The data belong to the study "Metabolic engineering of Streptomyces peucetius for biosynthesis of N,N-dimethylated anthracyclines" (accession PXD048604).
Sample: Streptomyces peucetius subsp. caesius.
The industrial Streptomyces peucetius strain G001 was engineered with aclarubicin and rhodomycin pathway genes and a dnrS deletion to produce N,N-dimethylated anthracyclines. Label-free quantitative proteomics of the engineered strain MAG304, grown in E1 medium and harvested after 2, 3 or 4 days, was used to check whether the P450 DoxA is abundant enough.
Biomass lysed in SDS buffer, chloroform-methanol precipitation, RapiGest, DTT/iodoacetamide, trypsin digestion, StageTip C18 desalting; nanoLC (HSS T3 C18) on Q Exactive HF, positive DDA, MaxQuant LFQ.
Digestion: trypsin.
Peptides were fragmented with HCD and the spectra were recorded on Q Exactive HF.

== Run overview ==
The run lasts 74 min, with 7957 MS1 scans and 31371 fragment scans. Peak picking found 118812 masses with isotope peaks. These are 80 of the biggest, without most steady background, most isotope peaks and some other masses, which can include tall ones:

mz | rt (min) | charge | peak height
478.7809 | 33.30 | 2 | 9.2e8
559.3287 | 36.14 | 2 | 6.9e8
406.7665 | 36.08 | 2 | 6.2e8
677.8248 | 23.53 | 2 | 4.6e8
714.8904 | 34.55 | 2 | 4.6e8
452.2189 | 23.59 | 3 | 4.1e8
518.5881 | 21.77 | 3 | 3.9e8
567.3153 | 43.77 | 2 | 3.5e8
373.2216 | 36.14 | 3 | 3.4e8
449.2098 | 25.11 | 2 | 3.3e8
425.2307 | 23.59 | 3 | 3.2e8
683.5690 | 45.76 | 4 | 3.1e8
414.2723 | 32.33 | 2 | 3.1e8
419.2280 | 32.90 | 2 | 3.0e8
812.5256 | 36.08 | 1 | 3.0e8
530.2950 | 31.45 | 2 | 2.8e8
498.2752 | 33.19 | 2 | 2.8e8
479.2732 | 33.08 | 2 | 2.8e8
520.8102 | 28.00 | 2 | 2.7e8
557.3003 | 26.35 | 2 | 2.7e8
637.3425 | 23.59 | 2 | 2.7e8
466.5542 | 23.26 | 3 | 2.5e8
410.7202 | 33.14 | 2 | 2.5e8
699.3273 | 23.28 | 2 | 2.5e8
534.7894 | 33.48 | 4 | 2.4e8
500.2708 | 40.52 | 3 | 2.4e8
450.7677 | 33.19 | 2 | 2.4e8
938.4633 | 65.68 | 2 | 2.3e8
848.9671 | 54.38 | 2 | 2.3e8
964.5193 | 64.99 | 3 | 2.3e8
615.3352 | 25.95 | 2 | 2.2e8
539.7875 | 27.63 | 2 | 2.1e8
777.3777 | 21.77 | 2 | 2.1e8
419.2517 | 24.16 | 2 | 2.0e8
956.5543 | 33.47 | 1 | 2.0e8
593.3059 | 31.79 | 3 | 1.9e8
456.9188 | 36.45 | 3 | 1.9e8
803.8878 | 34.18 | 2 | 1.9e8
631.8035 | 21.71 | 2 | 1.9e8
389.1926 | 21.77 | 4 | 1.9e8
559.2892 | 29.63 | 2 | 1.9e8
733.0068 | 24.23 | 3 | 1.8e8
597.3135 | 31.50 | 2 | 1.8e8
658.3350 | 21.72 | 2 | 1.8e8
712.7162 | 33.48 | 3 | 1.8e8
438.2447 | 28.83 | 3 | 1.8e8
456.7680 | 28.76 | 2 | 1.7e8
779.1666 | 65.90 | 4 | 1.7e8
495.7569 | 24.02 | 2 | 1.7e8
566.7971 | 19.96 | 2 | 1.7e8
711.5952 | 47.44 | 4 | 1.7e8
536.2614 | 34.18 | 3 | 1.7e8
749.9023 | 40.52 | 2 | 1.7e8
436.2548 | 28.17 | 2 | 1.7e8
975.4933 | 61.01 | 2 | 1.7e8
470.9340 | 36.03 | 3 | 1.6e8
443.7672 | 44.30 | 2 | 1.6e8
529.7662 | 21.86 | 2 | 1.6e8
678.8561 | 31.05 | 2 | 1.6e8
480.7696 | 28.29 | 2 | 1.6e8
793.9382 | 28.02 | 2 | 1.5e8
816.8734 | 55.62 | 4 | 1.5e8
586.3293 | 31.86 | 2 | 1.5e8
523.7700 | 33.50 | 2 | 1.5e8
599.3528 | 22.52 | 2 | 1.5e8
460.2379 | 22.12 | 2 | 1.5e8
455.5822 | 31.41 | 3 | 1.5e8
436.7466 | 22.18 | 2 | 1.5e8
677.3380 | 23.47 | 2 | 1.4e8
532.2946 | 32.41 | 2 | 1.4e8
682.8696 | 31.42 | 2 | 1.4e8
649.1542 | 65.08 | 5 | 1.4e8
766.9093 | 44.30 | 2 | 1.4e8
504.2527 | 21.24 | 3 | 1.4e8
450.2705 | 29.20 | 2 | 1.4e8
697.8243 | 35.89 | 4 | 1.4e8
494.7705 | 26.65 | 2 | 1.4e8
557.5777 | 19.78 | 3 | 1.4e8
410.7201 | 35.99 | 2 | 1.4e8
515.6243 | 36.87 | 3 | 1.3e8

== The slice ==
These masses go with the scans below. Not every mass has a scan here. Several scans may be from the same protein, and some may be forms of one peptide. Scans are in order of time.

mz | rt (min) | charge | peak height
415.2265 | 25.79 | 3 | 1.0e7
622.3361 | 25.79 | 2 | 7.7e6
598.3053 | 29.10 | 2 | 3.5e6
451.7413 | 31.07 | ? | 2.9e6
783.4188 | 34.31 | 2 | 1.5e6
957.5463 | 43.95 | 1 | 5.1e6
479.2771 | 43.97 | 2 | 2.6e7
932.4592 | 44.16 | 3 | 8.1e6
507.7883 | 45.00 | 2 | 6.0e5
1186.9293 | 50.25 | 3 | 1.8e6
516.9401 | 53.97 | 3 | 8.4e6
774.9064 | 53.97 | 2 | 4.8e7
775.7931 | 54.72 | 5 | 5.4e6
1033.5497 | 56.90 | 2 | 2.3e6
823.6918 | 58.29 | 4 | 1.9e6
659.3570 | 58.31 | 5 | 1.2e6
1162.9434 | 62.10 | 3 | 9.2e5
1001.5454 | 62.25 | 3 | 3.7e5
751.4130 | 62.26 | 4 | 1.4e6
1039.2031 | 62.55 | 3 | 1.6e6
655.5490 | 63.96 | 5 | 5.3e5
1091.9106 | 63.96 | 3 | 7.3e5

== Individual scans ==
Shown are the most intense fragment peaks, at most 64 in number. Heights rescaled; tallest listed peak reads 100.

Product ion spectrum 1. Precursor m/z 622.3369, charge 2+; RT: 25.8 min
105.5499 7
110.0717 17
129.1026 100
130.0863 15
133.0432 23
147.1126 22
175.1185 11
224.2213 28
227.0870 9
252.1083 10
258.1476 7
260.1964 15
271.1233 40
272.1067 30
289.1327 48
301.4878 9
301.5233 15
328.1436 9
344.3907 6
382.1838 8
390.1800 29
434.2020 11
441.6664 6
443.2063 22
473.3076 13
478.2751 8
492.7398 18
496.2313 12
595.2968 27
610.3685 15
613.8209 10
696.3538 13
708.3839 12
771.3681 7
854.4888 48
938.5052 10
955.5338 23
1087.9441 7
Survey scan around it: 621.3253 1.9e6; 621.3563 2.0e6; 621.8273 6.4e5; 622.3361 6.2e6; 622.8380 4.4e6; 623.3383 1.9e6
Best candidate: C[+57.0215]KTPFHNVIK
Confidence in the match: 99%
Fragment matches: imm. H = 110.07, y1-H2O = 129.10, y1-NH3 = 130.09, a1 = 133.04, y1 = 147.11, internal-HN = 252.11, y2 = 260.20, b2-H2O = 271.12, b2-NH3 = 272.11, b2 = 289.13, b3 = 390.18, b7-H2O²⁺ = 434.20, b7²⁺ = 443.21, y4 = 473.31, y8²⁺ = 478.28, b8²⁺ = 492.74, internal-PFHN = 496.23, internal-PFHNV = 595.30, y5 = 610.37, prec-NH3²⁺ = 613.82, internal-PFHNVI = 708.38, b6 = 771.37, y7 = 854.49, y8-NH3 = 938.51, y8 = 955.53

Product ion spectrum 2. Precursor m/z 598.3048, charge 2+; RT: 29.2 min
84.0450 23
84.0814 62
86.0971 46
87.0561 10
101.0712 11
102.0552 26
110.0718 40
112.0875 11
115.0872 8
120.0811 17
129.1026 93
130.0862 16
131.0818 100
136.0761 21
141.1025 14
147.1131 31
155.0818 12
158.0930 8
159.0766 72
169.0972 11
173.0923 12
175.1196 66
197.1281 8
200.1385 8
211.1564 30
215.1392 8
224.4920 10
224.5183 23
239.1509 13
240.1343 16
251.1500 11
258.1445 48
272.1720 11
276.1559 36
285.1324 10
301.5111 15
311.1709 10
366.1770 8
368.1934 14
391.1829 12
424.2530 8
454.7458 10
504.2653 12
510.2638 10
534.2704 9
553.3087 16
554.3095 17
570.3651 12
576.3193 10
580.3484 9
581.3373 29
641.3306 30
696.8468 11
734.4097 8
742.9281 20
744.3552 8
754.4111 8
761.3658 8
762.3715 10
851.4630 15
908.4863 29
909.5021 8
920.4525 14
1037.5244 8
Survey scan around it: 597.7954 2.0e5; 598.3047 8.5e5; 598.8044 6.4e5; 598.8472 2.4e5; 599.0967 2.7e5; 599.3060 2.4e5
Best candidate: SAEGPLHLDEK
Confidence in the match: 99%
Fragment matches: imm. E-H2O = 84.05, imm. K-NH3 = 84.08, imm. L/I = 86.10, imm. E = 102.06, imm. H = 110.07, y1-H2O = 129.10, y1-NH3 = 130.09, a2 = 131.08, y1 = 147.11, internal-GP = 155.08, b2 = 159.08, internal-LH = 251.15, y2-H2O = 258.14, y2 = 276.16, internal-HLD = 366.18, y3 = 391.18, y8²⁺ = 454.75, y4 = 504.27, y9-H2O²⁺ = 510.26, internal-PLHLD = 576.32, y5 = 641.33, y6 = 754.41, y7 = 851.46, y8 = 908.49, b9 = 920.45, y9 = 1037.52

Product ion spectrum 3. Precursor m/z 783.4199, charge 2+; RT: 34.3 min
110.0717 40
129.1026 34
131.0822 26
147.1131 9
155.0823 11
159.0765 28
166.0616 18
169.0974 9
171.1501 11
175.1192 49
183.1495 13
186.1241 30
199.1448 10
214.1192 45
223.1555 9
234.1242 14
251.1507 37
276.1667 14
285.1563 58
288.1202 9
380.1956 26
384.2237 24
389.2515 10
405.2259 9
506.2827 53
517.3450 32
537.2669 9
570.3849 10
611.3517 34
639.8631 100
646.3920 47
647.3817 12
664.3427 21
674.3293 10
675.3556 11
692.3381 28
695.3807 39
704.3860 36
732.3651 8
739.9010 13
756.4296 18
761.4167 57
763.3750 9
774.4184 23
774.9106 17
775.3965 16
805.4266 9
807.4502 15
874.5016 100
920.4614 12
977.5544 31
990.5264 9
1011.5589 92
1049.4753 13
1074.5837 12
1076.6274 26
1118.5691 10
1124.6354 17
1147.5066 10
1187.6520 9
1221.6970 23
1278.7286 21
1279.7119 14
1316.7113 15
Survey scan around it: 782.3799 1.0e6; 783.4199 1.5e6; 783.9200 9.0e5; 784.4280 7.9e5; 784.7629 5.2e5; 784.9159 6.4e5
Against scan 2, the neutral mass is about 370.23 Da heavier. The peaks in common include scan 2's b2. Moved by the same mass: scan 2's y1 to 517.35 (y4 here), y2 to 646.39 (y5 here), y3 to 761.42 (y6 here), y4 to 874.50 (y7 here), y5 to 1011.56 (y8 here).
Best candidate: SAEGPLHLDEKLTR
Confidence in the match: 99%
Fragment matches: imm. H = 110.07, a2 = 131.08, internal-GP = 155.08, b2 = 159.08, y1 = 175.12, internal-LH-CO = 223.16, internal-LH = 251.15, y2 = 276.17, b3 = 288.12, y3 = 389.25, internal-GPLH = 405.23, y8²⁺ = 506.28, y4 = 517.35, b6-H2O = 537.27, y10²⁺ = 611.35, y11²⁺ = 639.86, y5 = 646.39, a7 = 664.34, b7-H2O = 674.33, b7 = 692.34, y12-H2O²⁺ = 695.38, y12²⁺ = 704.39, y13²⁺ = 739.90, y6 = 761.42, prec-H2O²⁺ = 774.42, prec-NH3²⁺ = 774.91, b8 = 805.43, y7 = 874.50, y8 = 1011.56, y9 = 1124.64, y10 = 1221.70, y11 = 1278.73

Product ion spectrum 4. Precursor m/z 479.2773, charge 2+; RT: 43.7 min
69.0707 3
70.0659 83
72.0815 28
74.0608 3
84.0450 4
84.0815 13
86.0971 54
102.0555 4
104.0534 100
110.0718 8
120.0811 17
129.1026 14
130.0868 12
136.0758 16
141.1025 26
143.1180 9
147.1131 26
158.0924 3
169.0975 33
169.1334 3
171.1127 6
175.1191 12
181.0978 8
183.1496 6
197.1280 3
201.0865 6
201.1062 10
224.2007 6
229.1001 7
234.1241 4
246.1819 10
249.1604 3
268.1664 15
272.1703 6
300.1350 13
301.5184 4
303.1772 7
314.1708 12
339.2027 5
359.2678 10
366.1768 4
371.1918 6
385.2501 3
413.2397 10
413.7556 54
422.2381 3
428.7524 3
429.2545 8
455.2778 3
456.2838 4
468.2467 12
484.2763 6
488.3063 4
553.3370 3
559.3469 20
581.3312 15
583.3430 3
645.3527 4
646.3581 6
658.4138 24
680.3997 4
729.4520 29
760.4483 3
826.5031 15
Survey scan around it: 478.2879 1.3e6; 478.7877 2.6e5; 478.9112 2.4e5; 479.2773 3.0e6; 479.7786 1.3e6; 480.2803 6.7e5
Best candidate: MPAVAELVK
Confidence in the match: 99%
Fragment matches: imm. P = 70.07, imm. V = 72.08, imm. E-H2O = 84.05, imm. K-NH3 = 84.08, imm. L/I = 86.10, imm. E = 102.06, imm. M = 104.05, y1-H2O = 129.10, y1-NH3 = 130.09, internal-PA-CO = 141.10, internal-AV-CO = 143.12, y1 = 147.11, internal-PA = 169.10, internal-AV = 171.11, internal-AE = 201.09, a2 = 201.11, b2 = 229.10, y2 = 246.18, internal-PAV = 268.17, b3 = 300.14, internal-AEL = 314.17, internal-PAVA = 339.20, y3 = 359.27, internal-AVAE = 371.19, internal-VAEL = 413.24, y8²⁺ = 413.76, internal-PAVAE = 468.25, y4 = 488.31, y5 = 559.35, internal-PAVAEL = 581.33, y6 = 658.41, y7 = 729.45, y8 = 826.50

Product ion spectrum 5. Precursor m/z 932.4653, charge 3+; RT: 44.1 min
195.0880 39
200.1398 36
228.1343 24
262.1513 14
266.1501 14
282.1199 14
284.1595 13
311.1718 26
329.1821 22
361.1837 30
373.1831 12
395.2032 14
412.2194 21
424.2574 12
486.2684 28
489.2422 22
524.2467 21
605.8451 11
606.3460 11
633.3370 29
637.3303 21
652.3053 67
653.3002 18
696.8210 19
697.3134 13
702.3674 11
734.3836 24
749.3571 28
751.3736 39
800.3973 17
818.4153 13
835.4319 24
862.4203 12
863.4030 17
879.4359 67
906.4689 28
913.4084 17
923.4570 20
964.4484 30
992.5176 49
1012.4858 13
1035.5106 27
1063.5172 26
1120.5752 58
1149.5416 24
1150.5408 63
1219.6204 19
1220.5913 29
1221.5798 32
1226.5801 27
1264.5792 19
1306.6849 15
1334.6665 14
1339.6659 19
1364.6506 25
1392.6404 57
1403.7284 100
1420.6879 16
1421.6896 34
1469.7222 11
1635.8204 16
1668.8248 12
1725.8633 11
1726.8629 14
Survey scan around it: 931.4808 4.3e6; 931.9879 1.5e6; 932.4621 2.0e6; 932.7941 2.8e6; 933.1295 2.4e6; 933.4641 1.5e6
Best candidate: RSEIFTTAEDNQPSVQIQVYQGER
Confidence in the match: 99%
Fragment matches: internal-VQ-CO = 200.14, internal-VQ = 228.13, internal-PSV-H2O = 266.15, internal-PSV = 284.16, y3 = 361.18, b3 = 373.18, internal-QPSV = 412.22, b4 = 486.27, y4 = 489.24, b5 = 633.34, y5 = 652.31, b12²⁺ = 696.82, y12²⁺ = 702.37, b6 = 734.38, y6 = 751.37, b7 = 835.43, y7 = 879.44, b8 = 906.47, y8 = 992.52, b9 = 1035.51, y9 = 1120.58, b10 = 1150.54, b11 = 1264.58, y11 = 1306.68, a12 = 1364.65, b12 = 1392.64, y12 = 1403.73

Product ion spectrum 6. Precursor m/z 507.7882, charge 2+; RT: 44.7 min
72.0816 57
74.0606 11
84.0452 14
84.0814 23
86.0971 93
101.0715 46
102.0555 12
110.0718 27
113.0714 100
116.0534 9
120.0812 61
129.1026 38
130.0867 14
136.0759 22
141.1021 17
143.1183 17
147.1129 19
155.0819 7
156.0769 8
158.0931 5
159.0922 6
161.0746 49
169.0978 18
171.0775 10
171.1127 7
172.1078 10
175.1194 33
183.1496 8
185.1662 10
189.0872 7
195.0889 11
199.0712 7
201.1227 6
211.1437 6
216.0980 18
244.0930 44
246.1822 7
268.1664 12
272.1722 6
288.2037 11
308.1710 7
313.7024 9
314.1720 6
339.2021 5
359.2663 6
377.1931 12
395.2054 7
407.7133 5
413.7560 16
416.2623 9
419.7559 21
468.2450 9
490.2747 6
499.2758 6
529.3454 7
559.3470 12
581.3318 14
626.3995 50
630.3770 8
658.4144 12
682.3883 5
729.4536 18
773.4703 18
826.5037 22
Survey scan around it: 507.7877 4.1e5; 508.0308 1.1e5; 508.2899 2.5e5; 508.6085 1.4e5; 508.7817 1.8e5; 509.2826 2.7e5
Against scan 4, this peptide measures about 57.02 Da heavier. The peaks in common include scan 4's y1, y2, y3, y5, y6, y7, y8 and y8²⁺.
Best candidate: [+57.0215]-MPAVAELVK
Confidence in the match: 70%
Next best: M[+57.0215]PAVAELVK (5%)
Fragment matches for the first candidate: imm. V = 72.08, imm. E-H2O = 84.05, imm. K-NH3 = 84.08, imm. L/I = 86.10, imm. E = 102.06, y1-H2O = 129.10, y1-NH3 = 130.09, y1 = 147.11, a1 = 161.07, y2 = 246.18, internal-PAV = 268.17, internal-AEL = 314.17, internal-PAVA = 339.20, y3 = 359.27, y8²⁺ = 413.76, internal-PAVAE = 468.25, prec-NH3²⁺ = 499.28, y5 = 559.35, internal-PAVAEL = 581.33, y6 = 658.41, y7 = 729.45, y8 = 826.50

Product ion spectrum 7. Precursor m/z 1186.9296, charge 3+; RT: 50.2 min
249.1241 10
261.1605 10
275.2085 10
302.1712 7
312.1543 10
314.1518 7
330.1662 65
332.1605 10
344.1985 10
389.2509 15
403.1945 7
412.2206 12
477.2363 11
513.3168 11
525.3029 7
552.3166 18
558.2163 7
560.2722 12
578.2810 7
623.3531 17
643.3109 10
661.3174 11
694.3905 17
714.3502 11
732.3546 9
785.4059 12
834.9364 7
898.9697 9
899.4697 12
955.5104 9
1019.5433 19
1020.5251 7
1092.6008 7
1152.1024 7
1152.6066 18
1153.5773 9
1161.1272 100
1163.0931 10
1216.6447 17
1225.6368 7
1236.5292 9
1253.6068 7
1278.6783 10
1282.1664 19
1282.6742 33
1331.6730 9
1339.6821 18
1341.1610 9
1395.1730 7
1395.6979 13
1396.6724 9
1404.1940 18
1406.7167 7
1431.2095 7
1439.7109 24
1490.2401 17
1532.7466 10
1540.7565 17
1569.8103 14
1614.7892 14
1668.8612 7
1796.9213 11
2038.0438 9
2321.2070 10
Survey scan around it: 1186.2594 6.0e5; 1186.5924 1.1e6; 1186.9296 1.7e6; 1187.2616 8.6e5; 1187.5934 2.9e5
Best candidate: SEIFTTAEDNQPSVQIQVYQGEREIAAYNKK via the M+2 peak
Confidence in the match: 99%
Fragment matches: internal-FT = 249.12, internal-IF = 261.16, y2 = 275.21, a3 = 302.17, b3-H2O = 312.15, b3 = 330.17, y3 = 389.25, internal-QPSV = 412.22, b4 = 477.24, internal-PSVQI = 525.30, y4 = 552.32, b5-H2O = 560.27, b5 = 578.28, y5 = 623.35, b6-H2O = 661.32, y6 = 694.39, b7-H2O = 732.35, y13²⁺ = 785.41, y14²⁺ = 834.94, y15²⁺ = 898.97, y15²⁺ iso1 = 899.47, y16²⁺ = 955.51, y17²⁺ = 1019.54, y9 = 1092.60, y20-H2O²⁺ = 1152.10, y20-NH3²⁺ = 1152.61, y20²⁺ = 1161.13, y21-NH3²⁺ = 1216.64, b11 = 1236.53, y11 = 1278.68, y22²⁺ = 1282.17, y22²⁺ iso1 = 1282.67, y23²⁺ = 1339.68, y24-H2O²⁺ = 1395.17, y24-NH3²⁺ = 1395.70, y24²⁺ = 1404.19, y12 = 1406.72, y25-NH3²⁺ = 1431.21, y25²⁺ = 1439.71, y26²⁺ = 1490.24, y27²⁺ = 1540.76, y13 = 1569.81, y14 = 1668.86, y15 = 1796.92, y17 = 2038.04, y20 = 2321.21

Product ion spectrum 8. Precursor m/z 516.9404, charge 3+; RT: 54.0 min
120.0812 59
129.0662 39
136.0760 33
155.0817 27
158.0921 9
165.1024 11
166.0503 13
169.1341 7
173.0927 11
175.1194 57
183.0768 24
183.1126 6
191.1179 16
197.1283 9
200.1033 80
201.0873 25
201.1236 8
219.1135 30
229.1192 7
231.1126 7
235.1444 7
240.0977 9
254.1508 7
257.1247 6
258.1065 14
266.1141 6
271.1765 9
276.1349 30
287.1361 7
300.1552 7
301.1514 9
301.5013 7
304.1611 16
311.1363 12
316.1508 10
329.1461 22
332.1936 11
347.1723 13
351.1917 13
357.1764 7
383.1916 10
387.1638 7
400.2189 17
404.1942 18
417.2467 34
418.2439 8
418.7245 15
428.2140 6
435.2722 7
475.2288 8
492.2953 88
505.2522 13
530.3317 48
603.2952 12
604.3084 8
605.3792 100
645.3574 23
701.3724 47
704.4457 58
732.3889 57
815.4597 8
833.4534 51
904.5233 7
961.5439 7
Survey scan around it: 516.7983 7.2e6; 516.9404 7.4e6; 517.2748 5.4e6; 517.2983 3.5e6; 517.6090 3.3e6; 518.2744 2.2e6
Best candidate: AQFQQLTSDLLER
Confidence in the match: 99%
Fragment matches: imm. F = 120.08, y1-NH3 = 158.09, y1 = 175.12, b2-NH3 = 183.08, b2 = 200.10, y2-NH3 = 287.14, y2 = 304.16, internal-SDL = 316.15, b3 = 347.17, y3-NH3 = 400.22, internal-QFQ = 404.19, y3 = 417.25, b4 = 475.23, y4 = 530.33, b5 = 603.30, y5 = 645.36, y6 = 732.39

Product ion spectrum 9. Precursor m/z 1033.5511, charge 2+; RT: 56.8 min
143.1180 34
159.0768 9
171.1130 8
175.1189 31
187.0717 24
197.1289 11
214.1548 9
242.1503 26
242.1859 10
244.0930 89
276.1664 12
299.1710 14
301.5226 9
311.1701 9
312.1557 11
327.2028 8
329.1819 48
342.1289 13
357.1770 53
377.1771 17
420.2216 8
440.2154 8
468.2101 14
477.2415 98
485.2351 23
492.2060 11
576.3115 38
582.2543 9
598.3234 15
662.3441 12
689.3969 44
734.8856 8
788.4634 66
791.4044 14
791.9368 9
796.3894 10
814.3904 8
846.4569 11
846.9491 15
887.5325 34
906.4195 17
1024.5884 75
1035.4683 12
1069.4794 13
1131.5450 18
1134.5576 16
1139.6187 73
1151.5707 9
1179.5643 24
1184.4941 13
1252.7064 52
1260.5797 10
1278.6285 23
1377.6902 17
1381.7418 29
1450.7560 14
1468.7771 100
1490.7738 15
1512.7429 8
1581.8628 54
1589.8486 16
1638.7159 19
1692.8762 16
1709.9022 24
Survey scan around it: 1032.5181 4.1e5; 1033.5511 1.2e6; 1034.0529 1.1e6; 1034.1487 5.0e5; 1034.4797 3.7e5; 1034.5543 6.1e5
Best candidate: DAGIQLSEIDHVVLVGGSTR
Confidence in the match: 99%
Fragment matches: internal-GI-CO = 143.12, a2 = 159.08, internal-GI = 171.11, y1 = 175.12, b2 = 187.07, internal-IQ-CO = 214.15, internal-IQ = 242.15, b3 = 244.09, y2 = 276.17, internal-GIQ = 299.17, internal-LVGG = 327.20, a4 = 329.18, b4 = 357.18, y4 = 420.22, b5-NH3 = 468.21, y5 = 477.24, b5 = 485.24, y6 = 576.31, b6 = 598.32, y7 = 689.40, y14²⁺ = 734.89, y8 = 788.46, b8-H2O = 796.39, b8 = 814.39, y16-H2O²⁺ = 846.46, y16-NH3²⁺ = 846.95, y9 = 887.53, y10 = 1024.59, y11 = 1139.62, a11 = 1151.57, b11 = 1179.56, y12 = 1252.71, b12 = 1278.63, b13 = 1377.69, y13 = 1381.74, y14-H2O = 1450.76, y14 = 1468.78, b14 = 1490.77, y15 = 1581.86, b15 = 1589.85, y16-NH3 = 1692.88, y16 = 1709.90

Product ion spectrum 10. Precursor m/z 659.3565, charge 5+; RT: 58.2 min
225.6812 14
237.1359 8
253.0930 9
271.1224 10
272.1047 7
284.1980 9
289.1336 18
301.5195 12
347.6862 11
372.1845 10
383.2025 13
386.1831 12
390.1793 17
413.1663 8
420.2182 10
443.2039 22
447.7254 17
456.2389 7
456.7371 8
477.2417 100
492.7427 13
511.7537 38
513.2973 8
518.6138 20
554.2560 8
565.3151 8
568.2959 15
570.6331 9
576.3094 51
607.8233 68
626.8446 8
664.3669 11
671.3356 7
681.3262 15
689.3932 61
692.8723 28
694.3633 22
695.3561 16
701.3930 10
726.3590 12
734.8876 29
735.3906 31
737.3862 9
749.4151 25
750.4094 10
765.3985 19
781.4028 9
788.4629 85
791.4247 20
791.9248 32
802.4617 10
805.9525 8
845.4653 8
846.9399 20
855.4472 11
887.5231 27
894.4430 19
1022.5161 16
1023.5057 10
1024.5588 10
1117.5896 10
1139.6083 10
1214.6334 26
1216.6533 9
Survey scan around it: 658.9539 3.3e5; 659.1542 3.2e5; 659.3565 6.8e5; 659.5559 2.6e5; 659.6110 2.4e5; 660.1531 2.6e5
Best candidate: C[+57.0215]KTPFHNVIKDAGIQLSEIDHVVLVGGSTR via the M+2 peak
Confidence in the match: 99%
Fragment matches: internal-HV = 237.14, internal-DH = 253.09, b2-H2O = 271.12, b2-NH3 = 272.10, b2 = 289.13, internal-KDAG = 372.18, b6²⁺ = 386.18, b3 = 390.18, y4 = 420.22, b7²⁺ = 443.20, y5 = 477.24, b8²⁺ = 492.74, b15³⁺ = 570.63, y6 = 576.31, y12²⁺ = 626.84, y7 = 689.39, b13-NH3²⁺ = 726.36, y14²⁺ = 734.89, y14²⁺ iso1 = 735.39, y8 = 788.46, b14²⁺ = 791.42, b14²⁺ iso1 = 791.92, b15-NH3²⁺ = 846.94, b15²⁺ = 855.45, y9 = 887.52, y20-H2O²⁺ = 1024.56, y11 = 1139.61

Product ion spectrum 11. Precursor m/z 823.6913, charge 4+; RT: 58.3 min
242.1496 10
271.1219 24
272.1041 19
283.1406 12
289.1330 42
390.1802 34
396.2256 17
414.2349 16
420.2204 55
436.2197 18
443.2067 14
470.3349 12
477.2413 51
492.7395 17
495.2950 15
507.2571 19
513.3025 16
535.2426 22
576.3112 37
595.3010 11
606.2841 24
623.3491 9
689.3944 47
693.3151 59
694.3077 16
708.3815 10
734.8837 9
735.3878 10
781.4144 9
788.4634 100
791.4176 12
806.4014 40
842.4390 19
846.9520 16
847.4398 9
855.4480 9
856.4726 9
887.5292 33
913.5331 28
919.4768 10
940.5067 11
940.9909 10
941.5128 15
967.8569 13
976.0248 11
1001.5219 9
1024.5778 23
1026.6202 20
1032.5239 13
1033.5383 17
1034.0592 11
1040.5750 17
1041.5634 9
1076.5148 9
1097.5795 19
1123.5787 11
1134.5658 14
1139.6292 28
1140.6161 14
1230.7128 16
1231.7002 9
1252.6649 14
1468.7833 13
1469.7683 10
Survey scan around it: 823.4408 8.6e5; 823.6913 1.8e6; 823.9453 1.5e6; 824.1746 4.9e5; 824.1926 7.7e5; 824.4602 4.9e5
Best candidate: C[+57.0215]KTPFHNVIKDAGIQLSEIDHVVLVGGSTR via the M+1 peak
Confidence in the match: 99%
Fragment matches: internal-IQ = 242.15, b2-H2O = 271.12, b2-NH3 = 272.10, b2 = 289.13, b3 = 390.18, y4 = 420.22, b7²⁺ = 443.21, y5 = 477.24, b8²⁺ = 492.74, y6 = 576.31, internal-PFHNV = 595.30, y7 = 689.39, internal-PFHNVI = 708.38, b13²⁺ = 734.88, b13²⁺ iso1 = 735.39, y8 = 788.46, b14²⁺ = 791.42, y16-NH3²⁺ = 846.95, b15²⁺ = 855.45, y9 = 887.53, y18²⁺ = 940.51, y27³⁺ = 967.86, y19²⁺ = 976.02, y28³⁺ = 1001.52, y10 = 1024.58, y20²⁺ = 1033.54, y21²⁺ = 1097.58, y11 = 1139.63, y14 = 1468.78

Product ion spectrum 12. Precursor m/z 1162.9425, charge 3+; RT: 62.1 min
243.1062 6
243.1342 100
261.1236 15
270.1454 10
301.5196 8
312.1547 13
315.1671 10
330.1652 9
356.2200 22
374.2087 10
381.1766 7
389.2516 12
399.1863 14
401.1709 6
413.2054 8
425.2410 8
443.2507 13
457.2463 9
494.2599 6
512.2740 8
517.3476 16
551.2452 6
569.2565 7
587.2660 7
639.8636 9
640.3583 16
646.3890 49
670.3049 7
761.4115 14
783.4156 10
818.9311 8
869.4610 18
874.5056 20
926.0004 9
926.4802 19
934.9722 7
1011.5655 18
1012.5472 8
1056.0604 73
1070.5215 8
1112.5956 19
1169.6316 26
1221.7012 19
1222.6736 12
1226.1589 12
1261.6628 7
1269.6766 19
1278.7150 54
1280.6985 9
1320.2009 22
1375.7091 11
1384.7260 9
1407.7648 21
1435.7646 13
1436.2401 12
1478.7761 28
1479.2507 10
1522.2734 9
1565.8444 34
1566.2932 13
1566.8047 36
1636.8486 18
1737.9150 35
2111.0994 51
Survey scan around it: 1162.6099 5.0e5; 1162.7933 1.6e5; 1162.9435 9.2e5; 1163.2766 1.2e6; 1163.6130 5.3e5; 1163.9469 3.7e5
Best candidate: IELSSSTETSINLPYITASAEGPLHLDEKLTR via the M+1 peak
Confidence in the match: 99%
Fragment matches: b2 = 243.13, internal-PY = 261.12, internal-ELS-H2O = 312.15, internal-SIN = 315.17, internal-ELS = 330.17, b3 = 356.22, internal-LPY = 374.21, y3 = 389.25, b4-H2O = 425.24, b4 = 443.25, b5-H2O = 512.27, y4 = 517.35, y11²⁺ = 639.86, y5 = 646.39, y6 = 761.41, y14²⁺ = 783.42, y15²⁺ = 818.93, y16²⁺ = 869.46, y7 = 874.51, y17²⁺ = 926.00, y8 = 1011.57, y19²⁺ = 1056.06, y20²⁺ = 1112.60, y21²⁺ = 1169.63, y10 = 1221.70, y22²⁺ = 1226.16, y23²⁺ = 1269.68, y11 = 1278.72, y24²⁺ = 1320.20, b13 = 1375.71, y25²⁺ = 1384.73, y12 = 1407.76, y13 = 1478.78, y28²⁺ = 1522.27, y14 = 1565.84, y15 = 1636.85, y16 = 1737.92, y19 = 2111.10

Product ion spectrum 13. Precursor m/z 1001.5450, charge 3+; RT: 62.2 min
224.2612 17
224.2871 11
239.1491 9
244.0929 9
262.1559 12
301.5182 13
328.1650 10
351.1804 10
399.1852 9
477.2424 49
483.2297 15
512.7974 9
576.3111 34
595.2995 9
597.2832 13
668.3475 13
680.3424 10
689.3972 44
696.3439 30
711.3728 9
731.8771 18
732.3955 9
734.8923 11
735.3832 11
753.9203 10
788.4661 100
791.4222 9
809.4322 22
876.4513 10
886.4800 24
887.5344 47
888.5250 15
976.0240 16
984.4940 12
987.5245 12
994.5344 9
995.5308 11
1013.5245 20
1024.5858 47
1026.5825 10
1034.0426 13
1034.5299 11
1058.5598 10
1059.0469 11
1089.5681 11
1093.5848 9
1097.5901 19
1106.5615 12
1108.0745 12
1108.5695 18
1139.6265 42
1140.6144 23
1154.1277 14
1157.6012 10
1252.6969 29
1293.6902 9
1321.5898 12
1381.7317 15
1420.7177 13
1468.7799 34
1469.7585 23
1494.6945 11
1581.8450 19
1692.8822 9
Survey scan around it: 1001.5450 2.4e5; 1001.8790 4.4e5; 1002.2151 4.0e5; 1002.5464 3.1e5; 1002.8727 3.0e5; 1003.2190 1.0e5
Relative to scan 9, this peptide measures about 936.53 Da heavier. Recurring here: that scan's y9, y10, y11, y12, y13, y14, y14²⁺ and y15. Shifted by that mass: that scan's b4 to 1293.69 (b12 here).
Best candidate: TPFHNVIKDAGIQLSEIDHVVLVGGSTR
Confidence in the match: 99%
Fragment matches: internal-DAG = 244.09, b3-H2O = 328.17, y5 = 477.24, b4 = 483.23, y10²⁺ = 512.80, y6 = 576.31, internal-PFHNV = 595.30, b5 = 597.28, a6 = 668.35, y7 = 689.40, b6 = 696.34, b13²⁺ = 711.37, y14²⁺ = 734.89, y8 = 788.47, y15²⁺ = 791.42, b7 = 809.43, y25³⁺ = 886.48, y9 = 887.53, y19²⁺ = 976.02, prec-H2O³⁺ = 995.53, y10 = 1024.59, b9-H2O = 1034.53, b19²⁺ = 1058.56, y21²⁺ = 1097.59, b10-NH3 = 1106.56, b20²⁺ = 1108.07, b20²⁺ iso1 = 1108.57, y11 = 1139.63, y22²⁺ = 1154.13, b21²⁺ = 1157.60, y12 = 1252.70, b12 = 1293.69, y13 = 1381.73, y14 = 1468.78, y15 = 1581.85, y16-NH3 = 1692.88

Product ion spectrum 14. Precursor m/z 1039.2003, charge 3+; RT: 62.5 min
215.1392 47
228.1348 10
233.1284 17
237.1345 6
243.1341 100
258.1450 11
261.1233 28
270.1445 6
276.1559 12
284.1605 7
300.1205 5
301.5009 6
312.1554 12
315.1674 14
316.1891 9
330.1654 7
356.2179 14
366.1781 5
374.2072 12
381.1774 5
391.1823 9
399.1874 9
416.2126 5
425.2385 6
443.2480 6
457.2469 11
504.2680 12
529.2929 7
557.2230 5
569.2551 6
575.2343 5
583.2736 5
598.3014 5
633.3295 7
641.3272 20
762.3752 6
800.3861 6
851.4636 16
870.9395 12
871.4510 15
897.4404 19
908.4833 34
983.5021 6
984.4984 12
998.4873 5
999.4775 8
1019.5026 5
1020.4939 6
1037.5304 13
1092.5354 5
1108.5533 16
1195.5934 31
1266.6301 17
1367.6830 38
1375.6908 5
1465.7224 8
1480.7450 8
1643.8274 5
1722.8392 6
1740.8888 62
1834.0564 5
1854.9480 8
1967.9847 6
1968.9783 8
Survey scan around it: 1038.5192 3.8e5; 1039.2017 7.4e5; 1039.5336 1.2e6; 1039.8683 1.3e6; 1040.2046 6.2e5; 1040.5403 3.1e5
Against scan 2, this peptide measures about 1919.98 Da heavier. Shared peaks include that scan's y2, y3, y4, y5, y7, y8 and y9.
Best candidate: IELSSSTETSINLPYITASAEGPLHLDEK
Confidence in the match: 99%
Fragment matches: a2 = 215.14, internal-IN = 228.13, internal-PY-CO = 233.13, b2 = 243.13, y2-H2O = 258.15, internal-PY = 261.12, y2 = 276.16, y5-H2O²⁺ = 312.16, internal-SIN = 315.17, internal-ELS = 330.17, b3 = 356.22, internal-HLD = 366.18, internal-LPY = 374.21, y3 = 391.18, internal-TSIN = 416.21, b4-H2O = 425.24, b4 = 443.25, y4 = 504.27, y11²⁺ = 598.30, y5 = 641.33, y7 = 851.46, y16²⁺ = 870.94, y8 = 908.48, y18²⁺ = 984.50, y9-H2O = 1019.50, y9-NH3 = 1020.49, y9 = 1037.53, y10 = 1108.55, y11 = 1195.59, y12 = 1266.63, y13 = 1367.68, b13 = 1375.69, y14 = 1480.75, y15 = 1643.83, y16 = 1740.89, y18 = 1967.98, y18 iso1 = 1968.98

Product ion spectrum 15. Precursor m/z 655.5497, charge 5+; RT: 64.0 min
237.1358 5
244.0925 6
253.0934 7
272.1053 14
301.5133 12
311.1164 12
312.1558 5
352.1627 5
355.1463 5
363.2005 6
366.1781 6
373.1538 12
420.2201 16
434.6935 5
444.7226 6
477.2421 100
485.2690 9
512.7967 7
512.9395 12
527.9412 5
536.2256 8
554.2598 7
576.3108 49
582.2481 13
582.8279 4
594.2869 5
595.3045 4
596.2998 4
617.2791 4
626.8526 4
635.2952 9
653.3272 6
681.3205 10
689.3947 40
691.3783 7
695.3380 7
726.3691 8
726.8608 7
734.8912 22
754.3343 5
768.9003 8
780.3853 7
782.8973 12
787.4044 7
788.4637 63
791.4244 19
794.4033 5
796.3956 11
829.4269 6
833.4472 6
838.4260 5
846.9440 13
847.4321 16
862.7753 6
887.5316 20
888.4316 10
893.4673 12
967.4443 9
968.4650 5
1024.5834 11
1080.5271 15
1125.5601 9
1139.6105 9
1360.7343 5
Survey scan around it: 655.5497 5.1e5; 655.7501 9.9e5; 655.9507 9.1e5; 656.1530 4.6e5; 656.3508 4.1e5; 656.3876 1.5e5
Compared with scan 13, this peptide measures about 271.10 Da heavier. Shared peaks include scan 13's y7, y8, y9, y10, y10²⁺, y11, y14²⁺ and y15²⁺. Shifted by that mass: scan 13's b4 to 754.33 (b6 here), b6 to 967.44 (b8 here), b7 to 1080.53 (b9 here).
Best candidate: C[+39.9949]KTPFHNVIKDAGIQLSEIDHVVLVGGSTR
Confidence in the match: 75%
Fragment matches: internal-HV = 237.14, internal-DAG = 244.09, internal-DH = 253.09, b2 = 272.11, internal-DHV = 352.16, b3-H2O = 355.15, y3 = 363.20, internal-IDH = 366.18, b3 = 373.15, y4 = 420.22, b7²⁺ = 434.69, y5 = 477.24, y10²⁺ = 512.80, y6 = 576.31, b10-NH3²⁺ = 596.30, b5 = 617.28, y12²⁺ = 626.85, b11-H2O²⁺ = 653.33, y7 = 689.39, y13²⁺ = 691.38, b13²⁺ = 726.37, y14²⁺ = 734.89, b6 = 754.33, b14²⁺ = 782.90, y8 = 788.46, y15²⁺ = 791.42, b21³⁺ = 796.40, b22³⁺ = 829.43, b15-NH3²⁺ = 838.43, b15²⁺ = 846.94, y9 = 887.53, b8 = 967.44, y10 = 1024.58, b9 = 1080.53, b20²⁺ = 1125.56, y11 = 1139.61

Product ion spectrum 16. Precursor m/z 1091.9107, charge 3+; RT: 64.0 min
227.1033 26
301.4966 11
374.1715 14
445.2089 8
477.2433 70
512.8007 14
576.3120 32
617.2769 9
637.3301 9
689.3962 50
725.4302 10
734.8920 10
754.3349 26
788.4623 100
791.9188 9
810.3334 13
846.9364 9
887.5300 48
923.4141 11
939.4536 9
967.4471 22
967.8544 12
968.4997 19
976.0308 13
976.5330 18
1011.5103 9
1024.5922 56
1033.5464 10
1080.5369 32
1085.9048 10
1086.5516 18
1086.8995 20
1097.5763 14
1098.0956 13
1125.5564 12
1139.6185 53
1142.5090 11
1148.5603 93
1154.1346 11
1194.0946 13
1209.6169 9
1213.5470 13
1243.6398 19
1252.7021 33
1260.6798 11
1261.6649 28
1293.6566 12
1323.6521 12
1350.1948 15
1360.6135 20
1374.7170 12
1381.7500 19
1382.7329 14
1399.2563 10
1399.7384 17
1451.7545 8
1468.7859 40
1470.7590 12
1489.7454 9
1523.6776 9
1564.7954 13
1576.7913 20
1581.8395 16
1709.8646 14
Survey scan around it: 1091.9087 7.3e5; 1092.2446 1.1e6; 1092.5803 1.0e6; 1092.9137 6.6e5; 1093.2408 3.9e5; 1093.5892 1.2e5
Relative to scan 13, this peptide measures about 271.10 Da heavier. Shared peaks include that scan's y11, y12, y13, y14, y14²⁺, y15, y19²⁺ and y22²⁺. Shifted by that mass, divided by the ion's charge: scan 13's b4 to 754.33 (b6 here), b6 to 967.45 (b8 here), b7 to 1080.54 (b9 here), b12 to 1564.80 (b14 here), b13²⁺ to 846.94 (b15²⁺ here).
Best candidate: C[+39.9949]KTPFHNVIKDAGIQLSEIDHVVLVGGSTR
Confidence in the match: 70%
Fragment matches: y5 = 477.24, y10²⁺ = 512.80, y6 = 576.31, b5 = 617.28, y7 = 689.40, y14²⁺ = 734.89, b6 = 754.33, y8 = 788.46, b15²⁺ = 846.94, y9 = 887.53, a8 = 939.45, b8 = 967.45, y27³⁺ = 967.85, y19²⁺ = 976.03, y19²⁺ iso1 = 976.53, b18²⁺ = 1011.51, y10 = 1024.59, y20²⁺ = 1033.55, b9 = 1080.54, prec-H2O³⁺ = 1085.90, b20²⁺ = 1125.56, y11 = 1139.62, y22²⁺ = 1154.13, b21²⁺ = 1194.09, b22²⁺ = 1243.64, y12 = 1252.70, y24²⁺ = 1260.68, b11 = 1323.65, y13 = 1381.75, b25²⁺ = 1399.26, y14-NH3 = 1451.75, y14 = 1468.79, b14 = 1564.80, y15 = 1581.84

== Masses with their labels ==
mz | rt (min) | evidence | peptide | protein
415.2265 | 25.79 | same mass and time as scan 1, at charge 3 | C[+57.0215]KTPFHNVIK | dnaK
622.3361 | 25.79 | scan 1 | C[+57.0215]KTPFHNVIK | dnaK
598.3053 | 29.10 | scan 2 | SAEGPLHLDEK | dnaK
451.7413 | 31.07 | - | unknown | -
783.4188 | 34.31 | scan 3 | SAEGPLHLDEKLTR | dnaK
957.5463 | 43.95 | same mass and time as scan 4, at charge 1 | MPAVAELVK | dnaK
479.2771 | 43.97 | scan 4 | MPAVAELVK | dnaK
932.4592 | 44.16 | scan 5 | RSEIFTTAEDNQPSVQIQVYQGER | dnaK
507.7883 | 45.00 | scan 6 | [+57.0215]-MPAVAELVK (uncertain) | dnaK, if the peptide is right
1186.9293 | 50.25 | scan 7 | SEIFTTAEDNQPSVQIQVYQGEREIAAYNKK via the M+2 peak | dnaK
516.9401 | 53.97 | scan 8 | AQFQQLTSDLLER | dnaK
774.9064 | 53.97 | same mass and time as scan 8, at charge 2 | AQFQQLTSDLLER | dnaK
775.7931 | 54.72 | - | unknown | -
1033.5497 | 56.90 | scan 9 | DAGIQLSEIDHVVLVGGSTR | dnaK
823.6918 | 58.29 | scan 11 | C[+57.0215]KTPFHNVIKDAGIQLSEIDHVVLVGGSTR via the M+1 peak | dnaK
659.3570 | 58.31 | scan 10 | C[+57.0215]KTPFHNVIKDAGIQLSEIDHVVLVGGSTR via the M+2 peak | dnaK
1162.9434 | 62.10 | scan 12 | IELSSSTETSINLPYITASAEGPLHLDEKLTR via the M+1 peak | dnaK
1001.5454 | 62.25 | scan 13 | TPFHNVIKDAGIQLSEIDHVVLVGGSTR | dnaK
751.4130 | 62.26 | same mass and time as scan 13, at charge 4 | TPFHNVIKDAGIQLSEIDHVVLVGGSTR | dnaK
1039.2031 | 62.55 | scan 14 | IELSSSTETSINLPYITASAEGPLHLDEK | dnaK
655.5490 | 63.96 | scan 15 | C[+39.9949]KTPFHNVIKDAGIQLSEIDHVVLVGGSTR (uncertain) | dnaK, if the peptide is right
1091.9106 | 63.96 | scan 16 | C[+39.9949]KTPFHNVIKDAGIQLSEIDHVVLVGGSTR (uncertain) | dnaK, if the peptide is right

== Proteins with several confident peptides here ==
- Scans 1, 2, 3, 4, 5, 7, 8, 9, 10, 11, 12, 13 and 14: 12 peptides of Chaperone protein DnaK (dnaK, A0ABY6IB50). These scans cover residues 241-324 and 393-424 of its 613 residues. Scans 6, 15 and 16 may belong here too.